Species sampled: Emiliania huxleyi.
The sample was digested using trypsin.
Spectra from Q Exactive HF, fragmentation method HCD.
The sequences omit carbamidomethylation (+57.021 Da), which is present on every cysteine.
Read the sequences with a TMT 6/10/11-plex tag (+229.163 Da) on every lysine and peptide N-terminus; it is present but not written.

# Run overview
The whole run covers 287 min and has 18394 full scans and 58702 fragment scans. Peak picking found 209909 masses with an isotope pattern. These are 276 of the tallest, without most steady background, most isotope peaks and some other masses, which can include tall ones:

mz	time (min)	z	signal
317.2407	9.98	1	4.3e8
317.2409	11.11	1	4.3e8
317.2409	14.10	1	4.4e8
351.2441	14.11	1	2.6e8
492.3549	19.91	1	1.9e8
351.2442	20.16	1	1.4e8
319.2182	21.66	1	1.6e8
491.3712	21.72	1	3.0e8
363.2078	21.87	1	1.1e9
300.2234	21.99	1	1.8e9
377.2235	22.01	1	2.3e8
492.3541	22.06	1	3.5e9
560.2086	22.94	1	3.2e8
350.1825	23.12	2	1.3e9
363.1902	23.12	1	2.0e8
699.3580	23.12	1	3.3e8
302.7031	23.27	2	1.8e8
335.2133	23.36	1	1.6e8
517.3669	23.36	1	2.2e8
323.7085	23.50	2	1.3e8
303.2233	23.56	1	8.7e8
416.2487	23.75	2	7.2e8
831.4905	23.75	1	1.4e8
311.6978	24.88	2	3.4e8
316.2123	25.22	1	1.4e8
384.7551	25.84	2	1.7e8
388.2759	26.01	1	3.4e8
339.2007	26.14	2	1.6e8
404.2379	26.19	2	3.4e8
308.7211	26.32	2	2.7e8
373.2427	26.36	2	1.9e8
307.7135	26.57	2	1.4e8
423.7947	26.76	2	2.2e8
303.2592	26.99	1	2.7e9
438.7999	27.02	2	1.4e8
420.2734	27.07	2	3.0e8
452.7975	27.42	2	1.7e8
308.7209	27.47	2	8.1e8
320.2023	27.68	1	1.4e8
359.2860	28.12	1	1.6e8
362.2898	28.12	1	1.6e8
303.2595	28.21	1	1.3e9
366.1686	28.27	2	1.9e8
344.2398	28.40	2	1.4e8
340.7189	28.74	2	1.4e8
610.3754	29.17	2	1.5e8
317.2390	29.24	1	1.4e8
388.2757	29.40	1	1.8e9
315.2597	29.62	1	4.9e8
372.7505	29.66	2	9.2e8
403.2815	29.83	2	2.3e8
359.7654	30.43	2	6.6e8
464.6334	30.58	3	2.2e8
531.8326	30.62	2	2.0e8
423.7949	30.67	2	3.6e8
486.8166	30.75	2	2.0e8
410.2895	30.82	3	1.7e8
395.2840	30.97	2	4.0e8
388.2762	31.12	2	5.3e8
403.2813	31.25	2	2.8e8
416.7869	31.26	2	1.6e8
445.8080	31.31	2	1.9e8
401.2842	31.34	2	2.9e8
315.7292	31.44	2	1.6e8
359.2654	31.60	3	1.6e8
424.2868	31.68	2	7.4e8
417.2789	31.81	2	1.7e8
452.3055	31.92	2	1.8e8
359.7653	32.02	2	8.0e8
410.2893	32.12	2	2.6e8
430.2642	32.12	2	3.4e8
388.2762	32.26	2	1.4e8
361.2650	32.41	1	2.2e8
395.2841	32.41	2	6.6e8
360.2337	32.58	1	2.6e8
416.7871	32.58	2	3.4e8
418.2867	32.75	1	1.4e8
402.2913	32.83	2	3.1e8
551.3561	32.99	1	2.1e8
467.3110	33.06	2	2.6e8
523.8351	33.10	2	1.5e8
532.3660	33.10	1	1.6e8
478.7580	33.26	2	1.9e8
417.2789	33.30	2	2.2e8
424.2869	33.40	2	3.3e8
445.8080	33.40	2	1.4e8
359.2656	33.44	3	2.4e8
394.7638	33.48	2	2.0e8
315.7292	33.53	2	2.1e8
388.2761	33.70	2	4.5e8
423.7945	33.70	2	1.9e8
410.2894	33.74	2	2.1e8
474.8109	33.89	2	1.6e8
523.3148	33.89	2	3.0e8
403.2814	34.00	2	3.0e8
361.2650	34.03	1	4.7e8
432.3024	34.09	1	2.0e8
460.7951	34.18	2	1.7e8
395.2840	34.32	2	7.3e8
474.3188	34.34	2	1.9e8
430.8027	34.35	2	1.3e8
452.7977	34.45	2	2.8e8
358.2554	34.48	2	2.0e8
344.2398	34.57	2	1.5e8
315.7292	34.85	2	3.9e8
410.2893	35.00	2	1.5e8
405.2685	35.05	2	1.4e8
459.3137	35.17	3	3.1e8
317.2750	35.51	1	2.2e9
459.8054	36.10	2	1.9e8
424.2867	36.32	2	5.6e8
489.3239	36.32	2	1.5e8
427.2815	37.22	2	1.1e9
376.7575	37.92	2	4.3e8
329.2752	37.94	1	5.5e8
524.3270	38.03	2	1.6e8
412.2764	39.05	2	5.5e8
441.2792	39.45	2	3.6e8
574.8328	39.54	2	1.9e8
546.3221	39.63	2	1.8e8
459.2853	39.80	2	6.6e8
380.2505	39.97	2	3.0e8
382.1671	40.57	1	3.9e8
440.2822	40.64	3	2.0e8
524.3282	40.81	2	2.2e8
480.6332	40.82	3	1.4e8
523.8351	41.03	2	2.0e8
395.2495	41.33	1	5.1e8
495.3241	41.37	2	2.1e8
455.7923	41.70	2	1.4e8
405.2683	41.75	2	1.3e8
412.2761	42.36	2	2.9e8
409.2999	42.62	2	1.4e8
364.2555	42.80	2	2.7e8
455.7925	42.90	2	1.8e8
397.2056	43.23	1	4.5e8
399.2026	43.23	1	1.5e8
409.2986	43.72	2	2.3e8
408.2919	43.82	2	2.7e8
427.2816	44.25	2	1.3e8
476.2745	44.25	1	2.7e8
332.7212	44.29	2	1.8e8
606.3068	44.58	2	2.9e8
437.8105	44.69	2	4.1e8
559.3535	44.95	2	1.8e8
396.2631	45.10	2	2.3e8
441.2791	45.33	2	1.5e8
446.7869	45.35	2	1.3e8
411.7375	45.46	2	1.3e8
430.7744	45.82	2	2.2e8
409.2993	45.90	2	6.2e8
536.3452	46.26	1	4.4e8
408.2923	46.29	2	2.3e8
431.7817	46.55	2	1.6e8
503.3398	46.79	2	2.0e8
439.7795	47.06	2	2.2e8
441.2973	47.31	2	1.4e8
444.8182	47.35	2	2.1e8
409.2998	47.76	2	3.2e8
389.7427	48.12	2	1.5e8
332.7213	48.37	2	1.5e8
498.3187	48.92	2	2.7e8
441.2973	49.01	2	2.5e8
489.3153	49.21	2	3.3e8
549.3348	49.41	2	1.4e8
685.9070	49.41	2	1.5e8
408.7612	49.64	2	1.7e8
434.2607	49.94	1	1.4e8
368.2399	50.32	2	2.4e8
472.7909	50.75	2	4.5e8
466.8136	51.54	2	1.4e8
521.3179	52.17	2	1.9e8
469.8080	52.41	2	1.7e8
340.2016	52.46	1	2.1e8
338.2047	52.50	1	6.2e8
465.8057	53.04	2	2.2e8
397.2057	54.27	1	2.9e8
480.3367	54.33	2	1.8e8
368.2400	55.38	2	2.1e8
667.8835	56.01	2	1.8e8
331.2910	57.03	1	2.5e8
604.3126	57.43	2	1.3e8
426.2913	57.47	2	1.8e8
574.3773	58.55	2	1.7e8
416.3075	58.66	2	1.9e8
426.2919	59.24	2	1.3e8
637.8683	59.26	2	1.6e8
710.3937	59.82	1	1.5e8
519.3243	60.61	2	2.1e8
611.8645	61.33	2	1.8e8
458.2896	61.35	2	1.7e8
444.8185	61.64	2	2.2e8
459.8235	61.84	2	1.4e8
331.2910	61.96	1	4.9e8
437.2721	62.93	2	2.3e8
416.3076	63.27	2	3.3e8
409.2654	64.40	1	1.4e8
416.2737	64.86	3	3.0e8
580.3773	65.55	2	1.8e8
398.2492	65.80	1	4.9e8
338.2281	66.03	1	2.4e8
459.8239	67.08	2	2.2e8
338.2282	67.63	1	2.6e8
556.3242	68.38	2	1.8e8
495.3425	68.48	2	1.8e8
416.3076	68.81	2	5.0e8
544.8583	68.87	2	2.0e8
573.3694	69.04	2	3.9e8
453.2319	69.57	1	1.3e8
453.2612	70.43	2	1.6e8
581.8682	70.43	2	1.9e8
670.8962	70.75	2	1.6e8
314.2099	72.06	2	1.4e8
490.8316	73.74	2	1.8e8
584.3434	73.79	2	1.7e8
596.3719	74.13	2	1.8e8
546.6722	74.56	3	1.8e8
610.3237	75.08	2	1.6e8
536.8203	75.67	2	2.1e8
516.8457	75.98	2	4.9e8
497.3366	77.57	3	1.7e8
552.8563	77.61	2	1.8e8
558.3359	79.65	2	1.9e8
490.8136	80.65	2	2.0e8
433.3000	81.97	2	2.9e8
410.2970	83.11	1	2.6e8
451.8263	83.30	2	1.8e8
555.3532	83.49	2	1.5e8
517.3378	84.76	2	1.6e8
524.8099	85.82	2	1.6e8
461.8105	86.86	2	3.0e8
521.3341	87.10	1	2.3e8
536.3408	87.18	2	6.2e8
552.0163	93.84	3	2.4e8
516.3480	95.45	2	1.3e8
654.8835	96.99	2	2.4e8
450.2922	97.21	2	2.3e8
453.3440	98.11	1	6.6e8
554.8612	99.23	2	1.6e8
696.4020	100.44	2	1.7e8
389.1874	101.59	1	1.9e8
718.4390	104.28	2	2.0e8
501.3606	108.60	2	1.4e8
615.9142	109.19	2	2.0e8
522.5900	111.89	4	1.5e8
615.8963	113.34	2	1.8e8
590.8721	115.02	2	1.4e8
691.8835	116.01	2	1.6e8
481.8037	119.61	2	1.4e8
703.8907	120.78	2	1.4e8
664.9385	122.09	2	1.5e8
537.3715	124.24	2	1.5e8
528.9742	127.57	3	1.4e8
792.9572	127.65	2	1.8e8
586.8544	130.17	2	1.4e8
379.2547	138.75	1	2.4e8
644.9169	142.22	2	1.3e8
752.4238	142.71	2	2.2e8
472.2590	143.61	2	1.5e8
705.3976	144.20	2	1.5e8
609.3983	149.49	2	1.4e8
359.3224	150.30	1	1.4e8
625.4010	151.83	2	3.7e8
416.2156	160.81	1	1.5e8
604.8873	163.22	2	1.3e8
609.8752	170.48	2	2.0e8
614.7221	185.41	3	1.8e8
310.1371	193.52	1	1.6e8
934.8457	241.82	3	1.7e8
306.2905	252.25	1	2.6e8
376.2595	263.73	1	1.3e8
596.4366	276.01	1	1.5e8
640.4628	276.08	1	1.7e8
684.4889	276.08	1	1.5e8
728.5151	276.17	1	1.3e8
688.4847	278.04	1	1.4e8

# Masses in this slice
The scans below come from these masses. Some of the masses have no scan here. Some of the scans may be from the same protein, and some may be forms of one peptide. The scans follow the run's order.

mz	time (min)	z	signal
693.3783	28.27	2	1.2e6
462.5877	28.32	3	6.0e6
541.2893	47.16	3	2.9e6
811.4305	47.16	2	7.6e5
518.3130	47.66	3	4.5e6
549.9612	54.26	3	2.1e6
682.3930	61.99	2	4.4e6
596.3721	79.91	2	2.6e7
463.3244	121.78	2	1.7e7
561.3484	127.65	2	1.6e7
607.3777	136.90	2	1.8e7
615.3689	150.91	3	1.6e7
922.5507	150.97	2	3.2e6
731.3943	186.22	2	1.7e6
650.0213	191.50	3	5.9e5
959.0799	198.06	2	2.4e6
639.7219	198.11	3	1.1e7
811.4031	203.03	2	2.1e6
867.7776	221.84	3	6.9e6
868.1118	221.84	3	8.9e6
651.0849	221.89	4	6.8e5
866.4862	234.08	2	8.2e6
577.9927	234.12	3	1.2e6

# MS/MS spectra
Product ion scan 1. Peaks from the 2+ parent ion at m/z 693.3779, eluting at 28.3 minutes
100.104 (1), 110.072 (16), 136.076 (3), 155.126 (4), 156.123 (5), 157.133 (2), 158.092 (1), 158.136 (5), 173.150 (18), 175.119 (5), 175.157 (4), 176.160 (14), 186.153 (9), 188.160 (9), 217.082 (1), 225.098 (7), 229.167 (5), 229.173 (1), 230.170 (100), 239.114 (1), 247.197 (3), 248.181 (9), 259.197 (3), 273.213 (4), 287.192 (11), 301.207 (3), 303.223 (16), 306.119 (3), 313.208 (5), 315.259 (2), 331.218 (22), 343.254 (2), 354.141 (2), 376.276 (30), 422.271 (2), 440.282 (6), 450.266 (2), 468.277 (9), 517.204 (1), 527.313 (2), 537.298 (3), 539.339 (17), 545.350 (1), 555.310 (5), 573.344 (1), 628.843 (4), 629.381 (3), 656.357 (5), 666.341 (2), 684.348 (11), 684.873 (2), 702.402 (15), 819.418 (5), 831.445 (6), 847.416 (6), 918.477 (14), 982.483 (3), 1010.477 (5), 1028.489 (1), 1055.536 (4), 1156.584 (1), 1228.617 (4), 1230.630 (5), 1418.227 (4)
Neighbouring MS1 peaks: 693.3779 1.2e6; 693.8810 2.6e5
Identified fragments: y1 +K 376.276; y2 +Y 539.339; y3 +Y 702.402; y4 +E 831.445; y5 +S 918.477; y6 +H 1055.536; b1 +T 331.218; b2 +H 468.277; b3 +S 555.310; b4 +E 684.348; b5 +Y 847.416; b6 +Y 1010.477; b2-H2O 450.266; b3-H2O 537.298; b4-H2O 666.341; a1 303.223; a2 440.282; a3 527.313; a4 656.357; a5 819.418; a6 982.483; SE internal 217.082; HS internal 225.098; HSE internal 354.141; HSEY internal 517.204; imm(H) 110.072; imm(Y) 136.076; whole tag 230.170
Best hit: THSEYYK - 0.99
Source protein: F-ATPase gamma subunit (EMIHUDRAFT_352634, R1EZT6)

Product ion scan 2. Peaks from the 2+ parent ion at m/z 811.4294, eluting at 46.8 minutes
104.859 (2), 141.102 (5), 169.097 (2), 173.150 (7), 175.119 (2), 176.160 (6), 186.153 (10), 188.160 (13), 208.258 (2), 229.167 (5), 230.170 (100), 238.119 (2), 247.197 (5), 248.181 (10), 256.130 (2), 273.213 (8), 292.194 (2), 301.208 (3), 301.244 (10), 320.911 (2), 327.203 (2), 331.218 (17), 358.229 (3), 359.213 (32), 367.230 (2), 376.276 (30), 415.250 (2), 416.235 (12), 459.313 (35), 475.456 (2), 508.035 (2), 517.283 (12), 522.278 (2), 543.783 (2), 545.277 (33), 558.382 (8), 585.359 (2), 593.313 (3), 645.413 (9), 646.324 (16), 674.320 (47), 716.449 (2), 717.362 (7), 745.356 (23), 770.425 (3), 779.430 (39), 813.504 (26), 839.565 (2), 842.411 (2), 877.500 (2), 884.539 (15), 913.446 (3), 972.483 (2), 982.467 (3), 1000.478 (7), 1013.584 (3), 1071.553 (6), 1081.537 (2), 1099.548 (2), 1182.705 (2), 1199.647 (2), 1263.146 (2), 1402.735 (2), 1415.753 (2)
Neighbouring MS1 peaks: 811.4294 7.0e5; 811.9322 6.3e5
Identified fragments: y1 +K 376.276; y6 877.500; b1 +E 359.213; b2 +G 416.235; b3 +E 545.277; b4 +E 674.320; b5 +A 745.356; b6 +P 842.411; b7 +A 913.446; b8 +S 1000.478; b9 +V 1099.548; y2-CH4SO 459.313; y3-CH4SO 558.382; y4-CH4SO 645.413; y5-CH4SO 716.449; y6-CH4SO 813.504; y7-CH4SO 884.539; y8-CH4SO 1013.584; y10-CH4SO 1199.647; b8-H2O 982.467; b9-H2O 1081.537; a1 331.218; a3 517.283; a4 646.324; a5 717.362; a8 972.483; a9 1071.553; parent-CH4SO++ 779.430; PAS-H2O internal 238.119; PAS internal 256.130; whole tag 230.170
Best hit: EGEEAPASVM[Oxidation]K - 0.99
Source protein: F-ATPase gamma subunit (EMIHUDRAFT_352634, R1EZT6)

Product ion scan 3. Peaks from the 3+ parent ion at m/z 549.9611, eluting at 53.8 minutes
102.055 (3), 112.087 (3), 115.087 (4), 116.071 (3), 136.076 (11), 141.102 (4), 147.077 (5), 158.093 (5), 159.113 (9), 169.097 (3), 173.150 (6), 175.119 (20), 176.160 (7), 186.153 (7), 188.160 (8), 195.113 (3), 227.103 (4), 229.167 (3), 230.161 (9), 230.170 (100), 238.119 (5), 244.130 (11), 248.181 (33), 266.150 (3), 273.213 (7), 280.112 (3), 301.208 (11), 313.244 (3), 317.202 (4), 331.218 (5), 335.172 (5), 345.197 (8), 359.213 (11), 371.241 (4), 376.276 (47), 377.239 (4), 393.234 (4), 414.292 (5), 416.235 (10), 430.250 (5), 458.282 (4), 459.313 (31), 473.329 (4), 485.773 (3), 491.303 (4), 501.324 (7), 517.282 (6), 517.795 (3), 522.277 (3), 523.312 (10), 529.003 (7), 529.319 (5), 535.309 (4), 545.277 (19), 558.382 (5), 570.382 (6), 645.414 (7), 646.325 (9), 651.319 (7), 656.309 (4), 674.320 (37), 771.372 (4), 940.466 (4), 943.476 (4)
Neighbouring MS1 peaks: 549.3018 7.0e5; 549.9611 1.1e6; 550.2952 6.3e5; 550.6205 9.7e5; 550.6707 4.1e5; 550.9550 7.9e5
Identified fragments: y1 +K 376.276; y2 +M[Oxidation] 523.312; b1 +E 359.213; b2 +G 416.235; b3 +E 545.277; b4 +E 674.320; b5 +P 771.372; y2-CH4SO 459.313; y3-CH4SO 558.382; y4-CH4SO 645.414; y6-H2O++ 430.250; b4-H2O 656.309; a1 331.218; a3 517.282; a4 646.325; PPA internal 266.150; imm(E) 102.055; whole tag 230.170
Best hit: EGEEPPASVM[Oxidation]K - 0.99
Source protein: a variant or close relative of F-ATPase gamma subunit (EMIHUDRAFT_352634, R1EZT6)

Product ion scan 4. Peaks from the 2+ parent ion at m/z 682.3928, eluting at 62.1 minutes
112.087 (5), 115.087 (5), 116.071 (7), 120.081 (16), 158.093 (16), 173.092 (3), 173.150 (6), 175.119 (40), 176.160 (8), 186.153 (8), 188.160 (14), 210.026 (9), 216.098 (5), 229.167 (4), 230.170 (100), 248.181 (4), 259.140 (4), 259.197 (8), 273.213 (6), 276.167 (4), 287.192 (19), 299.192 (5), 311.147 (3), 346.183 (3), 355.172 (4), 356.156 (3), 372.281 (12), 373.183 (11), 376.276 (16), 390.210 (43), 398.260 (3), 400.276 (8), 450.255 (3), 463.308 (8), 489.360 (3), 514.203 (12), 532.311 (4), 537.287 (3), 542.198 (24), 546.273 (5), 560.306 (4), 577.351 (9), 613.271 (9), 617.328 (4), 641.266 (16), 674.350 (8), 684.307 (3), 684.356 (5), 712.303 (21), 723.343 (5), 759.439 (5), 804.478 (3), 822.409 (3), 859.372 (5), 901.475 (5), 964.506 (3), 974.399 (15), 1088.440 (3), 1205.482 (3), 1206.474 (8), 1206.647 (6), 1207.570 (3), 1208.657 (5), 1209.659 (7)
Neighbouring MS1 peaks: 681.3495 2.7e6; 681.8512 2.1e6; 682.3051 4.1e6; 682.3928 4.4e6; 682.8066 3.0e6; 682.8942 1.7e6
Identified fragments: y1 +K 376.276; y2 +S 463.308; y3 +N 577.351; y6 +GGI 804.478; y7 +C 964.506; b1 +G 287.192; b2 +L 400.276; b3 +C 560.306; b4 +G 617.328; b5 +G 674.350; b7 +IN 901.475; a1 259.197; a2 372.281; a3 532.311; whole tag 230.170
Best hit: GLCGGINSK - 0.99
Source protein: F-ATPase gamma subunit (EMIHUDRAFT_352634, R1EZT6)

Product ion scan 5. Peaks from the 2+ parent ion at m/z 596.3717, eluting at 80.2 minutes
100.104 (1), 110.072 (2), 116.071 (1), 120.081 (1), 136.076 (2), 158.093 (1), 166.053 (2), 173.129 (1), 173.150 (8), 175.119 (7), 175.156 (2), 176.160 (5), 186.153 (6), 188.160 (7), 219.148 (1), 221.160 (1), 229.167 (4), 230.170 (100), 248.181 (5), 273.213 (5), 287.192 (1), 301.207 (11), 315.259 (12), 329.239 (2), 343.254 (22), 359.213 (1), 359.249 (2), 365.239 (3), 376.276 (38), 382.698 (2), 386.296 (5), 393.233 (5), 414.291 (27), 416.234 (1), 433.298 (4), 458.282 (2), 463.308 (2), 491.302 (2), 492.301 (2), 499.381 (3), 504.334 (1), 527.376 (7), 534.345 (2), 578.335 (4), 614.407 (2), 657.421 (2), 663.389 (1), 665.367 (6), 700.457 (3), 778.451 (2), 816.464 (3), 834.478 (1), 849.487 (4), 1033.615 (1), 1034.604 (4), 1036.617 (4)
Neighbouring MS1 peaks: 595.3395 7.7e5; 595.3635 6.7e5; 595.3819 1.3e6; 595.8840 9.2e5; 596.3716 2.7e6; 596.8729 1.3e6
Identified fragments: y1 +K 376.276; y2 +D 491.302; y3 +S 578.335; y4 +S 665.367; y5 +I 778.451; y6 +A 849.487; b1 +L 343.254; b2 +A 414.291; b3 +I 527.376; b4 +S 614.407; b6 +SD 816.464; y1-NH3 359.249; a1 315.259; a2 386.296; a3 499.381; whole tag 230.170
Best hit: LAISSDK - 0.98
Source protein: F-ATPase gamma subunit (EMIHUDRAFT_352634, R1EZT6)

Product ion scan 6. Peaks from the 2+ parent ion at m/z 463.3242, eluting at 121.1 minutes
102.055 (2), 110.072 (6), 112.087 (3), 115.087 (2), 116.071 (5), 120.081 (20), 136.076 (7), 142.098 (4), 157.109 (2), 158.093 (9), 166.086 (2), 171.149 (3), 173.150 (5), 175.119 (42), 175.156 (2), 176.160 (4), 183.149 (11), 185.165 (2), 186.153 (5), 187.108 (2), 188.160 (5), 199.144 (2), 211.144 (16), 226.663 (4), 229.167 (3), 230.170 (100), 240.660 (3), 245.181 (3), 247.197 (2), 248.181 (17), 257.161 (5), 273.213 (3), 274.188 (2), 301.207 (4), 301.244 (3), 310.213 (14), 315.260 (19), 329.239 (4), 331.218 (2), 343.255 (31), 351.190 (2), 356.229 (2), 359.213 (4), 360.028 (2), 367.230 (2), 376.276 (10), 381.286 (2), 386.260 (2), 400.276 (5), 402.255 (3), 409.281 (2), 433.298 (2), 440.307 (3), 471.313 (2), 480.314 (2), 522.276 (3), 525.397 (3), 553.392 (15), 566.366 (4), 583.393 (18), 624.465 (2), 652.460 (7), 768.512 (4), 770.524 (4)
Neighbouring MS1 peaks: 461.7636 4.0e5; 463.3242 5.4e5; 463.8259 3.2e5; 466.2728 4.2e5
Identified fragments: none made
Best hit: no reliable match

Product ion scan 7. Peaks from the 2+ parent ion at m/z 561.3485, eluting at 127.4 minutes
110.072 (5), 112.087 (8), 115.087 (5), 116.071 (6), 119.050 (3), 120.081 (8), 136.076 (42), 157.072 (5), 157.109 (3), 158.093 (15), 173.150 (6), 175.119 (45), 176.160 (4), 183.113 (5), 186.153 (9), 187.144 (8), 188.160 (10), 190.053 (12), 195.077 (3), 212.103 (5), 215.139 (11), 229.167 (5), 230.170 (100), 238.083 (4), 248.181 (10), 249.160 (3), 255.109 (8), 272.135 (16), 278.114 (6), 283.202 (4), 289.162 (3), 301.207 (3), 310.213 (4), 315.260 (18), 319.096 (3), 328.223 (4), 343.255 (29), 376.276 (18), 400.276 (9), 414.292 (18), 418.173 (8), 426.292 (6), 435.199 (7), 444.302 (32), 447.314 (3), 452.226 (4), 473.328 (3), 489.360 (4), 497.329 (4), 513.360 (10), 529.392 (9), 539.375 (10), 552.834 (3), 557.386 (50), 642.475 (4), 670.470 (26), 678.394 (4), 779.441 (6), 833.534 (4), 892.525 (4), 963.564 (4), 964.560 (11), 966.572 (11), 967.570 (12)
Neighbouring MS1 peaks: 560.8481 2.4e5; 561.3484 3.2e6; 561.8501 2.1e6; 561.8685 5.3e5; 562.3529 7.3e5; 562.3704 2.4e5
Identified fragments: y1 +R 175.119; y2 +N 289.162; y3 +Y 452.226; y5 +LI 678.394; y6 +T 779.441; b1 +L 343.255; b2 +T 444.302; b3 +L 557.386; b4 +I 670.470; b5 +Y 833.534; y1-H2O 157.109; y1-NH3 158.093; y2-NH3 272.135; y3-NH3 435.199; b2-H2O 426.292; b3-H2O 539.375; a1 315.260; a3 529.392; a4 642.475; parent-NH3++ 552.834; TL-CO internal 187.144; TL internal 215.139; YN internal 278.114; TLI-H2O internal 310.213; TLI internal 328.223; imm(R-NH3) 112.087; imm(Y) 136.076; whole tag 230.170
Best hit: LTLIYNR - 0.99
Source protein: F-ATPase gamma subunit (EMIHUDRAFT_352634, R1EZT6)

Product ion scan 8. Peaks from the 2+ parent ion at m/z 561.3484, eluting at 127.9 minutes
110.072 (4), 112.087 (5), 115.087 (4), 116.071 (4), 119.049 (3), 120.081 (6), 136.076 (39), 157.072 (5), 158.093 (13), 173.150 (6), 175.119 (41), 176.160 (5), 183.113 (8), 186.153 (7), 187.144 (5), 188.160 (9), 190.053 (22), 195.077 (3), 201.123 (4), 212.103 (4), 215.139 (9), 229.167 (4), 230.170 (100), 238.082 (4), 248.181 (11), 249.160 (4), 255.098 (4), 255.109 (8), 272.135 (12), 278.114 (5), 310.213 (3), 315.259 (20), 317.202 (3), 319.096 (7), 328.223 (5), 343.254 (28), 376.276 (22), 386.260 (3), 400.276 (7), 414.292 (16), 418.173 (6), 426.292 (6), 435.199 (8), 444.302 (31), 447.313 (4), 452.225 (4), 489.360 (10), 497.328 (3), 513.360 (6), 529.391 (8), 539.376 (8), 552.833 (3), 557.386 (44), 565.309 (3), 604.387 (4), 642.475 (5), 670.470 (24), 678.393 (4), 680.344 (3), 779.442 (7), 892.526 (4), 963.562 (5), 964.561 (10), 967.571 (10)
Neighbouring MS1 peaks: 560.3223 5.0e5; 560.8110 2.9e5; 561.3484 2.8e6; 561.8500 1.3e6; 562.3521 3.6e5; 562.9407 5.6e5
The same precursor as scan 7. The peaks in common include that scan's b1, b2, b3, b4, y1, y3, y5 and y6.
Identified fragments: y1 +R 175.119; y3 +YN 452.225; y4 +I 565.309; y5 +L 678.393; y6 +T 779.442; b1 +L 343.254; b2 +T 444.302; b3 +L 557.386; b4 +I 670.470; y1-NH3 158.093; y2-NH3 272.135; y3-NH3 435.199; b2-H2O 426.292; b3-H2O 539.376; a1 315.259; a3 529.391; a4 642.475; parent-NH3++ 552.833; TL-CO internal 187.144; TL internal 215.139; YN internal 278.114; TLI-H2O internal 310.213; TLI internal 328.223; imm(R-NH3) 112.087; imm(Y) 136.076; whole tag 230.170
Best hit: LTLIYNR - 0.99
Source protein: F-ATPase gamma subunit (EMIHUDRAFT_352634, R1EZT6)

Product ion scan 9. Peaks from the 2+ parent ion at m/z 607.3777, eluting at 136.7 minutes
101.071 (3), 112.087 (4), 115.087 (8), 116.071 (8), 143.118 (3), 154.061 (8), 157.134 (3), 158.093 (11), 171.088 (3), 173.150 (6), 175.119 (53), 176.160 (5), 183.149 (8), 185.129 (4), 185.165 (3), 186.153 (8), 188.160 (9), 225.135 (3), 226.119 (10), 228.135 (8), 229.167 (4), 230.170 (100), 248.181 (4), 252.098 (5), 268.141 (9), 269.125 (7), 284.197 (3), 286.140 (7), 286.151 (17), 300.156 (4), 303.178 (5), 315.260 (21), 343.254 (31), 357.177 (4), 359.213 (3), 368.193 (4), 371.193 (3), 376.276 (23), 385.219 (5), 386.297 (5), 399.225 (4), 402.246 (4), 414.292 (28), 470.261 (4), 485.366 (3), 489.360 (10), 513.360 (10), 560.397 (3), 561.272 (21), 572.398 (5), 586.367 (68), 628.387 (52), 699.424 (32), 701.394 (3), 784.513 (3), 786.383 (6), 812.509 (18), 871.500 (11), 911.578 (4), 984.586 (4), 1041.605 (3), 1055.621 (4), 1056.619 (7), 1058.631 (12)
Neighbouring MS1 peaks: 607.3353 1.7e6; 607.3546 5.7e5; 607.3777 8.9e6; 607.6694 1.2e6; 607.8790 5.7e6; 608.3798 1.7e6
Identified fragments: y1 +R 175.119; y2 +Q 303.178; y3 +V 402.246; y5 +AL 586.367; y6 +D 701.394; y8 +AV 871.500; b1 +L 343.254; b2 +A 414.292; b3 +V 513.360; b4 +D 628.387; b5 +A 699.424; b6 +L 812.509; b7 +V 911.578; y1-NH3 158.093; y2-NH3 286.151; y3-NH3 385.219; a1 315.260; a2 386.297; a3 485.366; a6 784.513; AL-CO internal 157.134; AL internal 185.129; VQ internal 228.135; ALV internal 284.197; AVD internal 286.140; DAL internal 300.156; AVDA internal 357.177; VDAL internal 399.225; imm(Q) 101.071; imm(R-NH3) 112.087; whole tag 230.170
Best hit: LAVDALVQR - 0.99
Source protein: F-ATPase gamma subunit (EMIHUDRAFT_352634, R1EZT6)

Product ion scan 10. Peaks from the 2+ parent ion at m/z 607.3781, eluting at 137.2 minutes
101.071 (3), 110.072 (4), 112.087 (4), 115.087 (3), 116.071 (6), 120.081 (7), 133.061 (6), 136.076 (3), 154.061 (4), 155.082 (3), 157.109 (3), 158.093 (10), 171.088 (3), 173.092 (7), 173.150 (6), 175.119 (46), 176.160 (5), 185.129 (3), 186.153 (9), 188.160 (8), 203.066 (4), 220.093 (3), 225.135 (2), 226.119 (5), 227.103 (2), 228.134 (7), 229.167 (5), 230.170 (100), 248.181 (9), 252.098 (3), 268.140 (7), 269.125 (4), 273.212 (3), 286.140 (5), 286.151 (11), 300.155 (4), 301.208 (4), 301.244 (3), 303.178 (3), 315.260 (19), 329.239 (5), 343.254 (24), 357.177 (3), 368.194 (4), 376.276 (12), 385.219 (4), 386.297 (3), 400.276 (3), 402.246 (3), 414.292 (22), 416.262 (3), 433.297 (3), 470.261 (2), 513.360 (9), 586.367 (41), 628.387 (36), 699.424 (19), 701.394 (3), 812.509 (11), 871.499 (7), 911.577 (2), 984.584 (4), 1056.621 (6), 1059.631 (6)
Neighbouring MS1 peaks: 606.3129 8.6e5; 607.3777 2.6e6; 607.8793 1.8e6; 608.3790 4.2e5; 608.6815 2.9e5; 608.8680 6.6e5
The same precursor as scan 9. Shared peaks include scan 9's b6, b7, y1, y2, y3, y5, y6 and y8.
Identified fragments: y1 +R 175.119; y2 +Q 303.178; y3 +V 402.246; y5 +AL 586.367; y6 +D 701.394; y8 +AV 871.499; b1 +L 343.254; b2 +A 414.292; b3 +V 513.360; b4 +D 628.387; b5 +A 699.424; b6 +L 812.509; b7 +V 911.577; y1-H2O 157.109; y1-NH3 158.093; y2-NH3 286.151; y3-NH3 385.219; a1 315.260; a2 386.297; AL internal 185.129; VQ internal 228.134; AVD internal 286.140; DAL internal 300.155; AVDA internal 357.177; imm(Q) 101.071; imm(R-NH3) 112.087; whole tag 230.170
Best hit: LAVDALVQR - 0.99
Source protein: F-ATPase gamma subunit (EMIHUDRAFT_352634, R1EZT6)

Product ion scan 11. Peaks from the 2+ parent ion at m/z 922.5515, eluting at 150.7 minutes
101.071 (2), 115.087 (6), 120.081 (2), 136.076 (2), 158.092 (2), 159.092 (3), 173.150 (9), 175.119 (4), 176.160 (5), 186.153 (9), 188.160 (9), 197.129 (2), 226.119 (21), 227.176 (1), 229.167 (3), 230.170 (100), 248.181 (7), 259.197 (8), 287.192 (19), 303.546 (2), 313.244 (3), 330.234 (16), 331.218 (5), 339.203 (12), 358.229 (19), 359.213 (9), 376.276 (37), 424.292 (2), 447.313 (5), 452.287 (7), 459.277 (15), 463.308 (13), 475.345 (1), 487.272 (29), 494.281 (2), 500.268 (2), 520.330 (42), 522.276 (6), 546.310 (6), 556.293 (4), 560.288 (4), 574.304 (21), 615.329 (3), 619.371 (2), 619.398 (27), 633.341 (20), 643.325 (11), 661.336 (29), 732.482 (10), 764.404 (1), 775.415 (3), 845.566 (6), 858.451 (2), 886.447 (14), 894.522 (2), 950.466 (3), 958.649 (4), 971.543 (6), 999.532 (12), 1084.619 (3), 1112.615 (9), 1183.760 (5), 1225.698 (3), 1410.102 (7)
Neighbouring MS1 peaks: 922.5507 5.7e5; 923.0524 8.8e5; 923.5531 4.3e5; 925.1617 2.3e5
Identified fragments: y1 +K 376.276; y2 +S 463.308; y3 +G 520.330; y4 +V 619.398; y5 +I 732.482; y6 +L 845.566; y7 +L 958.649; y9 +PQ 1183.760; b1 +G 287.192; b2 +A 358.229; b3 +E 487.272; b4 +S 574.304; b5 +S 661.336; b7 +PQ 886.447; b8 +L 999.532; b9 +L 1112.615; b10 +I 1225.698; b4-H2O 556.293; b5-H2O 643.325; a1 259.197; a2 330.234; a3 459.277; a4 546.310; a5 633.341; a7 858.451; a8 971.543; a9 1084.619; PQ internal 226.119; LL internal 227.176; PQL internal 339.203; PQLL internal 452.287; imm(Q) 101.071; whole tag 230.170
Best hit: GAESSPQLLIVGSK - 0.99
Source protein: F-ATPase gamma subunit (EMIHUDRAFT_352634, R1EZT6)

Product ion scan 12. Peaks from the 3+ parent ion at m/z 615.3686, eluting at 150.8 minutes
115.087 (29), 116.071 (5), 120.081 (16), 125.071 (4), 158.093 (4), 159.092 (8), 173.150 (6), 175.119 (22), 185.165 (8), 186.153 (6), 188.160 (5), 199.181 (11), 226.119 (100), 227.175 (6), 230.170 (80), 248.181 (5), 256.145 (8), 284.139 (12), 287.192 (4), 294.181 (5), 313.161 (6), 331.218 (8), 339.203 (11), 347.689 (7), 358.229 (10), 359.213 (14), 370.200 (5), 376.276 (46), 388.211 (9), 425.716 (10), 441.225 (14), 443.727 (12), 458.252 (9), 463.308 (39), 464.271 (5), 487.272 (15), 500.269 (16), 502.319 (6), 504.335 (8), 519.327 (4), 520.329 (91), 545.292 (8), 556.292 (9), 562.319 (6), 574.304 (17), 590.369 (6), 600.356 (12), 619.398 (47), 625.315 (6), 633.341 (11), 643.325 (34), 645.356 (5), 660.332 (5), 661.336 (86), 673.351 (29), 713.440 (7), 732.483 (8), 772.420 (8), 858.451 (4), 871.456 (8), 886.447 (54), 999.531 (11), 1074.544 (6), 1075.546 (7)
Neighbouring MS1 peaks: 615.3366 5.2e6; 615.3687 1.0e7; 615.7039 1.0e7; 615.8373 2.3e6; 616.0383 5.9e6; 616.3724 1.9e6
The same neutral mass as scan 11, in a different charge state and at about the same time. The peaks in common include scan 11's b5, b7, b8, y1, y2, y3, y4 and y5.
Identified fragments: y1 +K 376.276; y2 +S 463.308; y3 +G 520.329; y4 +V 619.398; y5 +I 732.483; b1 +G 287.192; b2 +A 358.229; b3 +E 487.272; b4 +S 574.304; b5 +S 661.336; b7 +PQ 886.447; b8 +L 999.531; y3-H2O 502.319; b4-H2O 556.292; b5-H2O 643.325; a5 633.341; a7 858.451; LL-CO internal 199.181; PQ internal 226.119; LL internal 227.175; PQL internal 339.203; whole tag 230.170
Best hit: GAESSPQLLIVGSK - 0.99
Source protein: F-ATPase gamma subunit (EMIHUDRAFT_352634, R1EZT6)

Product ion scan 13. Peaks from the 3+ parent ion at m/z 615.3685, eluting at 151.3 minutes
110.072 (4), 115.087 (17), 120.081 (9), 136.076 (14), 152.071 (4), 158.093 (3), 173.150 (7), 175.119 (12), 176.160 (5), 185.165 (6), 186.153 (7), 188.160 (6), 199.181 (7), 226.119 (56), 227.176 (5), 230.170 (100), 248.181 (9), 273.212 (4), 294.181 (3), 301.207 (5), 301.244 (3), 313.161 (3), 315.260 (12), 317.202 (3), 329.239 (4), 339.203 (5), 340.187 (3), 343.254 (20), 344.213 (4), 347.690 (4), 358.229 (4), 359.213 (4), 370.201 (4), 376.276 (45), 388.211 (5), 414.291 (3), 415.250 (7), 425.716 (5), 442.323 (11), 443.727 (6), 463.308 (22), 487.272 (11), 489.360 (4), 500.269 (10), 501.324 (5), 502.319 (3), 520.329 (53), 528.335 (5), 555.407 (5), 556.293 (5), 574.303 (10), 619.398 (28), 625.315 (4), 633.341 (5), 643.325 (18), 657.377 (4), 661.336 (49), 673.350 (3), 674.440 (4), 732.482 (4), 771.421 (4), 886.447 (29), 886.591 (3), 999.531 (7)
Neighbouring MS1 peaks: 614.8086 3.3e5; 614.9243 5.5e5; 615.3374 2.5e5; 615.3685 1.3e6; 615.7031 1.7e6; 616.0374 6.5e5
Same precursor as scan 12. The peaks in common include scan 12's b5, b7, b8, y1, y2, y3, y4 and y5.
Identified fragments: y1 +K 376.276; y2 +S 463.308; y3 +G 520.329; y4 +V 619.398; y5 +I 732.482; b2 +GA 358.229; b3 +E 487.272; b4 +S 574.303; b5 +S 661.336; b7 +PQ 886.447; b8 +L 999.531; y3-H2O 502.319; b4-H2O 556.293; b5-H2O 643.325; a5 633.341; PQL internal 339.203; whole tag 230.170
Best hit: GAESSPQLLIVGSK - 0.99
Source protein: F-ATPase gamma subunit (EMIHUDRAFT_352634, R1EZT6)

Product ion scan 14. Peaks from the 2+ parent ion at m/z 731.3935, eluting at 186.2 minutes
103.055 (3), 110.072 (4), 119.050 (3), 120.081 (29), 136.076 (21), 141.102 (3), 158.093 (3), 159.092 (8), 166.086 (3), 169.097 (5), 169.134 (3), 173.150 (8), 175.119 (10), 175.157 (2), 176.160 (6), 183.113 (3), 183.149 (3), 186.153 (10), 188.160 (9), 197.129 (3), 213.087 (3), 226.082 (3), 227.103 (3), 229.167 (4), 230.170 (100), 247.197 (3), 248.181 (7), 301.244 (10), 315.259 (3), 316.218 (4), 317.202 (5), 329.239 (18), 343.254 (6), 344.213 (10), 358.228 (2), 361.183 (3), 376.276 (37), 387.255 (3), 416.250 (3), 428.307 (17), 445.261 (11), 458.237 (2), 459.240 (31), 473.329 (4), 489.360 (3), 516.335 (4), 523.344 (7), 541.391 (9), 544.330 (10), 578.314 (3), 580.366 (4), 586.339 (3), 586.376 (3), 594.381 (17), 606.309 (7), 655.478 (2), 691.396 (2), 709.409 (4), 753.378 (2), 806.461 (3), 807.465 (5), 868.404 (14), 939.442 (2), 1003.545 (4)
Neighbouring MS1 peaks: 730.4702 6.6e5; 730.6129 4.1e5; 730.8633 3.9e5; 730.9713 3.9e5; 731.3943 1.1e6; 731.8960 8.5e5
Identified fragments: y1 +K 376.276; y2 +F 523.344; y3 +A 594.381; y4 +D 709.409; y6 +FF 1003.545; b1 +N 344.213; b2 +D 459.240; b3 +F 606.309; b4 +F 753.378; b5 +D 868.404; b6 +A 939.442; y4-H2O 691.396; a1 316.218; a3 578.314; imm(F) 120.081; whole tag 230.170
Best hit: NDFFDAFK - 0.99
Source protein: COP9 signalosome complex subunit 2 (EHUX00137_LOCUS5740, A0A6V2MGH0)

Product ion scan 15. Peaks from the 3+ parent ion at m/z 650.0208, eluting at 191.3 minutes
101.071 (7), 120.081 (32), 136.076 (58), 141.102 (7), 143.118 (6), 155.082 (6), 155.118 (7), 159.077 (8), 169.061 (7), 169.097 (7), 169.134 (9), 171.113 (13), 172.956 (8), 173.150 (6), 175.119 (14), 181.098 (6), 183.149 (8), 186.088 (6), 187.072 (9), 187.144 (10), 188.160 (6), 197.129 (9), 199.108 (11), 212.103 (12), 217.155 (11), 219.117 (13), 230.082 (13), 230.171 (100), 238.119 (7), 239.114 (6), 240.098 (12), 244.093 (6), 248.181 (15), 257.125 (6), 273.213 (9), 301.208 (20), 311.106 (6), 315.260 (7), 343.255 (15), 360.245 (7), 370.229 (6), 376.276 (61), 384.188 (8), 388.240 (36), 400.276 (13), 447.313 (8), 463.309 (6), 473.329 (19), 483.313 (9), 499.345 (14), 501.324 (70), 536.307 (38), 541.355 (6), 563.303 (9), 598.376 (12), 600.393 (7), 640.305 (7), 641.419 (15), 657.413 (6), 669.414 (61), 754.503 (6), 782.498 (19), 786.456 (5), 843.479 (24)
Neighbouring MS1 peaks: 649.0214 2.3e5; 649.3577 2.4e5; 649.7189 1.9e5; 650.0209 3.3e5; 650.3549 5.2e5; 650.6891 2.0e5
Identified fragments: none made
Best hit: no peptide assigned
Some peaks fit a peptide that may have been co-isolated: LGVTGEGLGATILCK (3+), giving y1 376.276; b2 400.276; b3 499.345; y2 536.307; b4 600.393; b5 657.413; b6 786.456; b7 843.479

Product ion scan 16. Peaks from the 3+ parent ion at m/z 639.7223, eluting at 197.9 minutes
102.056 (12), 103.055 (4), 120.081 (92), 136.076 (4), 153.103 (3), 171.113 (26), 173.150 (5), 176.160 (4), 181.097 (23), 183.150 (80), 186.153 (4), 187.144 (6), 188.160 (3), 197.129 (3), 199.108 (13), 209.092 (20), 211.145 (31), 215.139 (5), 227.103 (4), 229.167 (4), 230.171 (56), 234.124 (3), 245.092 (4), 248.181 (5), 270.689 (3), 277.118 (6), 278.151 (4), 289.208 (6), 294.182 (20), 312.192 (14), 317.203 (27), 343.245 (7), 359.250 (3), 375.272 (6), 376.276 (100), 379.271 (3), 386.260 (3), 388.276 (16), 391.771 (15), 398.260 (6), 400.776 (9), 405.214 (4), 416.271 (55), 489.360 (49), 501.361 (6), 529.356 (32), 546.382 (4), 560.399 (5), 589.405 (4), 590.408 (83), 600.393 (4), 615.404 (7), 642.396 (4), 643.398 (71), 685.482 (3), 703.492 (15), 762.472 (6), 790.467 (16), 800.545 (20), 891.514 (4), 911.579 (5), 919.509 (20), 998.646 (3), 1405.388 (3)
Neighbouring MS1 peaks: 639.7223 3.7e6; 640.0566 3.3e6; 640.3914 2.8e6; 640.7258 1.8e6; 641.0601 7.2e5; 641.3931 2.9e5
Identified fragments: y1 +K 376.276; y2 +I 489.360; y3 +T 590.408; y4 +L 703.492; y5 +P 800.545; y5++ 400.776; y7 +PT 998.646; b1 +S 317.203; b2 +V 416.271; b3 +I 529.356; b4 +N 643.398; b5 +F 790.467; b6 +E 919.509; y1-NH3 359.250; y4-H2O 685.482; y4-H2O++ 343.245; y5-H2O++ 391.771; b2-H2O 398.260; a1 289.208; a2 388.276; a3 501.361; a4 615.404; a5 762.472; a6 891.514; PT-CO internal 171.113; PT-H2O internal 181.097; PL-CO internal 183.150; LT-CO internal 187.144; LT-H2O internal 197.129; PT internal 199.108; EP-H2O internal 209.092; PL internal 211.145; LT internal 215.139; EP internal 227.103; FE internal 277.118; TPL-H2O internal 294.182; TPL internal 312.192; imm(E) 102.056; imm(F) 120.081; whole tag 230.171
Best hit: SVINFEPTPLTIK - 0.99
Source protein: F-ATPase gamma subunit (EMIHUDRAFT_352634, R1EZT6)

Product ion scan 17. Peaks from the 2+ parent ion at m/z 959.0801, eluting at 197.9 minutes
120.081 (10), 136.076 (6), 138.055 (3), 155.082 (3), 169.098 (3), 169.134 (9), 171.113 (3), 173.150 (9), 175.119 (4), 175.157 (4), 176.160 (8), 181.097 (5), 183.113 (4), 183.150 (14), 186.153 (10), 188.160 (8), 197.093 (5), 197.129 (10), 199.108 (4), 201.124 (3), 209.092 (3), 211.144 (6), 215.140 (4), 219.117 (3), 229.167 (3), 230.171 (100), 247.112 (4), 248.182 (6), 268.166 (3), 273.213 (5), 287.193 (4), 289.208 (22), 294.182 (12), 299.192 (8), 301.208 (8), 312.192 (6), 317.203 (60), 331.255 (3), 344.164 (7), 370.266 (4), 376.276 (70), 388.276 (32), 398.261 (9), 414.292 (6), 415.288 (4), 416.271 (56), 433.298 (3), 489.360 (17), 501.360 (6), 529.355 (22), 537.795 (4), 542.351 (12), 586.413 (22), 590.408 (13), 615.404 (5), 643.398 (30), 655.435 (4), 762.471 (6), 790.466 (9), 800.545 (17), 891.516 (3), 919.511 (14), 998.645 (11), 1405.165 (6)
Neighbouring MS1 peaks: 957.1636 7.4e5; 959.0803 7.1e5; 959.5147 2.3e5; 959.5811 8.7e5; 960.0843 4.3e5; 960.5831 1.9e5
Same neutral mass as scan 16, in a different charge state and at about the same time. The peaks in common include that scan's b4, b5, b6, y1, y2, y3, y5 and y7.
Identified fragments: y1 +K 376.276; y2 +I 489.360; y3 +T 590.408; y5 +PL 800.545; y7 +PT 998.645; b1 +S 317.203; b2 +V 416.271; b3 +I 529.355; b4 +N 643.398; b5 +F 790.466; b6 +E 919.511; b2-H2O 398.261; a1 289.208; a2 388.276; a3 501.360; a4 615.404; a5 762.471; a6 891.516; PT-CO internal 171.113; PT-H2O internal 181.097; PL-CO internal 183.150; LT-H2O internal 197.129; PT internal 199.108; PL internal 211.144; LT internal 215.140; TPL-H2O internal 294.182; TPL internal 312.192; imm(F) 120.081; whole tag 230.171
Best hit: SVINFEPTPLTIK - 0.99
Source protein: F-ATPase gamma subunit (EMIHUDRAFT_352634, R1EZT6)

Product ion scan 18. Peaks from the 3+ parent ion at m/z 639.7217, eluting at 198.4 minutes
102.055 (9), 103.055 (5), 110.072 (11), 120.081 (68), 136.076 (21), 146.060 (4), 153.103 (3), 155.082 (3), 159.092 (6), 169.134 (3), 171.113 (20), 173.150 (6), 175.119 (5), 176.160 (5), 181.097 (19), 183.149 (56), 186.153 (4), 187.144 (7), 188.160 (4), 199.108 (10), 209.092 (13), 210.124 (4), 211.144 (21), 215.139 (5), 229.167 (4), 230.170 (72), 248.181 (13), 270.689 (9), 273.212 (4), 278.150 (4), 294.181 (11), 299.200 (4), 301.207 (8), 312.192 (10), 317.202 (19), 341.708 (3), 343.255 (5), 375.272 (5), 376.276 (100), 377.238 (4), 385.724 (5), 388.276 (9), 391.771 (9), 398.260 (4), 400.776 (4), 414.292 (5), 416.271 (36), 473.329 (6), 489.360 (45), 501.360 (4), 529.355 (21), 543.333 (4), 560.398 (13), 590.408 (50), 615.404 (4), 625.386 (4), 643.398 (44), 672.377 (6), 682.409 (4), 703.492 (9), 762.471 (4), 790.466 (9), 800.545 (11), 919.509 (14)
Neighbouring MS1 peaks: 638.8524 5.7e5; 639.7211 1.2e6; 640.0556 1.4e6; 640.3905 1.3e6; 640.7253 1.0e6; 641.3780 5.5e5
The same precursor as scan 16. Recurring here: scan 16's b5, b6, y1, y2, y3, y4, y5 and y5++.
Identified fragments: y1 +K 376.276; y2 +I 489.360; y3 +T 590.408; y4 +L 703.492; y5 +P 800.545; y5++ 400.776; b1 +S 317.202; b2 +V 416.271; b3 +I 529.355; b4 +N 643.398; b5 +F 790.466; b6 +E 919.509; y5-H2O++ 391.771; b2-H2O 398.260; b4-H2O 625.386; a2 388.276; a3 501.360; a4 615.404; a5 762.471; PT-CO internal 171.113; PT-H2O internal 181.097; PL-CO internal 183.149; LT-CO internal 187.144; PT internal 199.108; PL internal 211.144; LT internal 215.139; TPL-H2O internal 294.181; TPL internal 312.192; imm(E) 102.055; imm(F) 120.081; whole tag 230.170
Best hit: SVINFEPTPLTIK - 0.99
Source protein: F-ATPase gamma subunit (EMIHUDRAFT_352634, R1EZT6)

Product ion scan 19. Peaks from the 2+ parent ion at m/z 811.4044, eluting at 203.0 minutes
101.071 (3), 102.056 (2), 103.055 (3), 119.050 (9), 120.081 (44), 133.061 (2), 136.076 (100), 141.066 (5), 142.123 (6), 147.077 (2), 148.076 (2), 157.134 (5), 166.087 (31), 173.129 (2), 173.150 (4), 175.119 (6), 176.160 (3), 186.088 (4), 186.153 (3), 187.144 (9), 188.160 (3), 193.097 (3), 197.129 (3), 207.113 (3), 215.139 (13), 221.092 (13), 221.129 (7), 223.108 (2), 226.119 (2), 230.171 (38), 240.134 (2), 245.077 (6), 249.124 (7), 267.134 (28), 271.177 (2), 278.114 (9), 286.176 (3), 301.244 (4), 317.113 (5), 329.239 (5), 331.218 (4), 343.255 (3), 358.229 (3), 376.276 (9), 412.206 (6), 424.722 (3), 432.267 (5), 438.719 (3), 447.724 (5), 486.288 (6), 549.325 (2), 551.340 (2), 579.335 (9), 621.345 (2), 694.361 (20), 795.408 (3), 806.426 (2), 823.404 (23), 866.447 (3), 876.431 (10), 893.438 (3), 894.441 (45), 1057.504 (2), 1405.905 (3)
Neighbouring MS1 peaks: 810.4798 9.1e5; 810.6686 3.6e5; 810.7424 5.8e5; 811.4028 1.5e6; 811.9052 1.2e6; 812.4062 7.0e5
Identified fragments: y1 +F 166.087; y2 +T 267.134; b1 +T 331.218; b2 +T 432.267; b3 +F 579.335; b4 +D 694.361; b5 +E 823.404; b6 +A 894.441; b7 +Y 1057.504; y1-H2O 148.076; y2-H2O 249.124; b6-H2O 876.431; a3 551.340; a5 795.408; a6 866.447; GGA internal 186.088; IT-CO internal 187.144; YG-CO internal 193.097; IT-H2O internal 197.129; IT internal 215.139; YG internal 221.092; DE internal 245.077; YGG internal 278.114; AIT internal 286.176; imm(E) 102.056; imm(F) 120.081; imm(Y) 136.076; whole tag 230.171
Best hit: TTFDEAYGGAITF - 0.99
Source protein: F-ATPase gamma subunit (EMIHUDRAFT_352634, R1EZT6)

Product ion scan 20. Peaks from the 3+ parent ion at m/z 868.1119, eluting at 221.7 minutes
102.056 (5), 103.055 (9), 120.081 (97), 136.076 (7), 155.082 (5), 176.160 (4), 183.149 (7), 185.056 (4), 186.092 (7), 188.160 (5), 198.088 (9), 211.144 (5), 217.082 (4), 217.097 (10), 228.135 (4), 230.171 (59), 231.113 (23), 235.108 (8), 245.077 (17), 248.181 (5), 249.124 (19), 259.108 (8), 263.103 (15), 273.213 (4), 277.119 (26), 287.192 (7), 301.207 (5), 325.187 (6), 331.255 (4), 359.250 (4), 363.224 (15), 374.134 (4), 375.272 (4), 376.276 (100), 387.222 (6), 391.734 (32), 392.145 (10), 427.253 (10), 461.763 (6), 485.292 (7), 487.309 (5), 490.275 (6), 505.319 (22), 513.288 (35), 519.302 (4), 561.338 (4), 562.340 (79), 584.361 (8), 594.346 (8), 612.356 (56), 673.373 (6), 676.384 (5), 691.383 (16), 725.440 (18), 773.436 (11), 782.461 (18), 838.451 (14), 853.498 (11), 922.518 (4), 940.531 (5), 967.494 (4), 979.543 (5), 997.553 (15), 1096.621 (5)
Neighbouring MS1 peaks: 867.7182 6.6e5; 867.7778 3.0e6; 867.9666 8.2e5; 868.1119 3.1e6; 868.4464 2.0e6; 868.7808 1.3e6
Identified fragments: y1 +K 376.276; y2 +E 505.319; y3 +G 562.340; y4 +E 691.383; y5 +F 838.451; y6 +E 967.494; b1 +G 287.192; b3 +PE 513.288; b4 +V 612.356; b5 +L 725.440; b6 +G 782.461; b7 +A 853.498; b8 +S 940.531; b9 +G 997.553; b10 +V 1096.621; y1-NH3 359.250; y2-H2O 487.309; y4-H2O 673.373; b4-H2O 594.346; b8-H2O 922.518; b9-H2O 979.543; a3 485.292; a4 584.361; DE-CO internal 217.082; FD-CO internal 235.108; DE internal 245.077; EF-CO internal 249.124; EF-H2O internal 259.108; FD internal 263.103; EF internal 277.119; FDE-H2O internal 374.134; FDE internal 392.145; imm(E) 102.056; imm(F) 120.081; whole tag 230.171
Best hit: GPEVLGASGVFDEFEFEGEK at M+1 - 0.99
Source protein: F-ATPase gamma subunit (EMIHUDRAFT_352634, R1EZT6)

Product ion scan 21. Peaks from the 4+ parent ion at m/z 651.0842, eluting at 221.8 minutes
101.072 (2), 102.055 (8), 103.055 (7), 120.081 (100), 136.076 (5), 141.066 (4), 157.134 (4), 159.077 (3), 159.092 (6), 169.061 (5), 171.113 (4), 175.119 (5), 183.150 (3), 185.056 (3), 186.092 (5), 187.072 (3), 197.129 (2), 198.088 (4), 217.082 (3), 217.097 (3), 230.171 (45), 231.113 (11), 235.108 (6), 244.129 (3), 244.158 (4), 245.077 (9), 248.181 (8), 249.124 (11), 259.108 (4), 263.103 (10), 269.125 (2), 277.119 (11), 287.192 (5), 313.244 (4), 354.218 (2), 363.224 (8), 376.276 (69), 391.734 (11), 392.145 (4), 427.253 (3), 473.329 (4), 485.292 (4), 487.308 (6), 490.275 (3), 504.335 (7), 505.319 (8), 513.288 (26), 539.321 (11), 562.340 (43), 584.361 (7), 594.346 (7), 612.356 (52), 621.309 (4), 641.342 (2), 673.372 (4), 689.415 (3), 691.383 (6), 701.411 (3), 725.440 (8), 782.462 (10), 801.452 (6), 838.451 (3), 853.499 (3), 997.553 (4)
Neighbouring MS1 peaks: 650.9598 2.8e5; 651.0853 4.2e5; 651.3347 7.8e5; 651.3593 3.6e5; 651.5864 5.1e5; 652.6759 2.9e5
Identified fragments: y1 +K 376.276; y2 +E 505.319; y3 +G 562.340; y4 +E 691.383; y5 +F 838.451; b1 +G 287.192; b3 +PE 513.288; b4 +V 612.356; b5 +L 725.440; b6 +G 782.462; b7 +A 853.499; b9 +SG 997.553; y2-H2O 487.308; y2-H2O++ 244.158; y4-H2O 673.372; b4-H2O 594.346; a3 485.292; a4 584.361; AS-H2O internal 141.066; AS internal 159.077; EG-H2O internal 169.061; LG internal 171.113; EG internal 187.072; DE-CO internal 217.082; FD-CO internal 235.108; SGV internal 244.129; DE internal 245.077; EF-CO internal 249.124; EF-H2O internal 259.108; FD internal 263.103; EF internal 277.119; FDE internal 392.145; imm(E) 102.055; imm(F) 120.081; whole tag 230.171
Best hit: GPEVLGASGVFDEFEFEGEK - 0.99
Source protein: F-ATPase gamma subunit (EMIHUDRAFT_352634, R1EZT6)

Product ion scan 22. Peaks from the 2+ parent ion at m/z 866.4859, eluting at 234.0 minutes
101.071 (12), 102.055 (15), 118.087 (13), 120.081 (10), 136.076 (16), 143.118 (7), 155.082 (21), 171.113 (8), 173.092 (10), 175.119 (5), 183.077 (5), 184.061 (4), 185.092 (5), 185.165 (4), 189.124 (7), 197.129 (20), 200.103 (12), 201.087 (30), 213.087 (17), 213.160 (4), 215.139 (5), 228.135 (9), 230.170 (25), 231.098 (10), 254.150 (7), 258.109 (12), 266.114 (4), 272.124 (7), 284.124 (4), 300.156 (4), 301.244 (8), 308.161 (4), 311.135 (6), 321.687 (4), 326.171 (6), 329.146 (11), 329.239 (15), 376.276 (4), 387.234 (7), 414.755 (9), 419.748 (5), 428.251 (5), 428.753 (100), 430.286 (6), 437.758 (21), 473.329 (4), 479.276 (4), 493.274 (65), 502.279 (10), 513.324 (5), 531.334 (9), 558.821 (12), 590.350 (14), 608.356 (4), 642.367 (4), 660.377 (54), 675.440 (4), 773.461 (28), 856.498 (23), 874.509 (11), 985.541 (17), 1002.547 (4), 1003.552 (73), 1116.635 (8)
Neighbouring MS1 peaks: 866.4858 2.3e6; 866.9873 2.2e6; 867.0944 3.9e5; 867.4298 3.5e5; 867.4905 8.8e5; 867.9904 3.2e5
Identified fragments: y1 +V 118.087; y2 +A 189.124; b1 +V 329.239; b2 +T 430.286; b3 +T 531.334; b4 +E 660.377; b5 +L 773.461; b6 +T 874.509; b7 +E 1003.552; b8 +I 1116.635; y2-H2O 171.113; y3-H2O 300.156; b3-H2O 513.324; b4-H2O 642.367; b6-H2O 856.498; b7-H2O 985.541; a1 301.244; AGA internal 200.103; VAG internal 228.135; GAE internal 258.109; AEA internal 272.124; AGAE internal 329.146; imm(E) 102.055; whole tag 230.170
Best hit: VTTELTEIVAGAEAV - 0.99
Source protein: F-ATPase gamma subunit (EMIHUDRAFT_352634, R1EZT6)

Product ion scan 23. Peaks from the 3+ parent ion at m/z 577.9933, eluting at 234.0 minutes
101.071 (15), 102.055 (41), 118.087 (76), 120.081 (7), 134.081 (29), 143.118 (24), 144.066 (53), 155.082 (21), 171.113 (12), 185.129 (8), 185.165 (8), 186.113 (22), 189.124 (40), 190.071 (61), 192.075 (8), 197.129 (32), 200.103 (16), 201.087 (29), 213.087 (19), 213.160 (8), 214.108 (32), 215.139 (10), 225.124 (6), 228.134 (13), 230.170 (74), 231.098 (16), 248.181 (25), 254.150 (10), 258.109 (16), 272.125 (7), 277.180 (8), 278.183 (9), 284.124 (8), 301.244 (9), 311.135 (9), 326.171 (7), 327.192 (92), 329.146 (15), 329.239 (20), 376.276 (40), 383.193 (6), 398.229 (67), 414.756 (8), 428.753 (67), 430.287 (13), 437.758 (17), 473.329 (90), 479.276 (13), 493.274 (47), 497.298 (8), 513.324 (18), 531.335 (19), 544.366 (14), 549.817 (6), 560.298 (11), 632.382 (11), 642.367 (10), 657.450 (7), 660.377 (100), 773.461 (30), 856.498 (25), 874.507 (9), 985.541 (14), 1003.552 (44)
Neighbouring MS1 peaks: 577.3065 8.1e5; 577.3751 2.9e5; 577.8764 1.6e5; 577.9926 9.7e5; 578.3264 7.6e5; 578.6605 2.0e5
Same neutral mass as scan 22, in a different charge state and at about the same time. Shared peaks include scan 22's b2, b3, b4, b5, b6, b7, y1 and y2.
Identified fragments: y1 +V 118.087; y2 +A 189.124; b1 +V 329.239; b2 +T 430.287; b3 +T 531.335; b4 +E 660.377; b5 +L 773.461; b6 +T 874.507; b7 +E 1003.552; y2-H2O 171.113; b3-H2O 513.324; b4-H2O 642.367; b6-H2O 856.498; b7-H2O 985.541; a1 301.244; a4 632.382; AGA internal 200.103; VAG internal 228.134; GAE internal 258.109; AEA internal 272.125; AGAE internal 329.146; imm(E) 102.055; whole tag 230.170
Best hit: VTTELTEIVAGAEAV - 0.99
Source protein: F-ATPase gamma subunit (EMIHUDRAFT_352634, R1EZT6)

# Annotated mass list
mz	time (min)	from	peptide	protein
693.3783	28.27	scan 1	THSEYYK	F-ATPase gamma subunit (R1EZT6)
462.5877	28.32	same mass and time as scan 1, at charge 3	THSEYYK	F-ATPase gamma subunit (R1EZT6)
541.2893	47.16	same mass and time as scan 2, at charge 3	EGEEAPASVM[Oxidation]K	F-ATPase gamma subunit (R1EZT6)
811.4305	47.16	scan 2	EGEEAPASVM[Oxidation]K	F-ATPase gamma subunit (R1EZT6)
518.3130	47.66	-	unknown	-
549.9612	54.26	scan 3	EGEEPPASVM[Oxidation]K	a variant or close relative of F-ATPase gamma subunit (R1EZT6)
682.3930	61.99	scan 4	GLCGGINSK	F-ATPase gamma subunit (R1EZT6)
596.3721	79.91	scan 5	LAISSDK	F-ATPase gamma subunit (R1EZT6)
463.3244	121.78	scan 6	unknown	-
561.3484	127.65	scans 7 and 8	LTLIYNR	F-ATPase gamma subunit (R1EZT6)
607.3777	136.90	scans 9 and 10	LAVDALVQR	F-ATPase gamma subunit (R1EZT6)
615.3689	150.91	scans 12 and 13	GAESSPQLLIVGSK	F-ATPase gamma subunit (R1EZT6)
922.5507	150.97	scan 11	GAESSPQLLIVGSK	F-ATPase gamma subunit (R1EZT6)
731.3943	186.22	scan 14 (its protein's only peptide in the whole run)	NDFFDAFK	COP9 signalosome complex subunit 2 (A0A6V2MGH0) (rests on one peptide)
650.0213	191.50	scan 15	unknown	-
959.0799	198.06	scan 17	SVINFEPTPLTIK	F-ATPase gamma subunit (R1EZT6)
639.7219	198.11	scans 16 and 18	SVINFEPTPLTIK	F-ATPase gamma subunit (R1EZT6)
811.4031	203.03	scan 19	TTFDEAYGGAITF	F-ATPase gamma subunit (R1EZT6)
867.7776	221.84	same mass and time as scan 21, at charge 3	GPEVLGASGVFDEFEFEGEK	F-ATPase gamma subunit (R1EZT6)
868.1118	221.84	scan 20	GPEVLGASGVFDEFEFEGEK at M+1	F-ATPase gamma subunit (R1EZT6)
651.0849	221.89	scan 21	GPEVLGASGVFDEFEFEGEK	F-ATPase gamma subunit (R1EZT6)
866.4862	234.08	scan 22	VTTELTEIVAGAEAV	F-ATPase gamma subunit (R1EZT6)
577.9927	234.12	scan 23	VTTELTEIVAGAEAV	F-ATPase gamma subunit (R1EZT6)

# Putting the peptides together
- Scans 1, 2, 3, 4, 5, 7, 8, 9, 10, 11, 12, 13, 16, 17, 18, 19, 20, 21, 22 and 23: 12 peptides of F-ATPase gamma subunit (EMIHUDRAFT_352634, R1EZT6) or of its close relatives.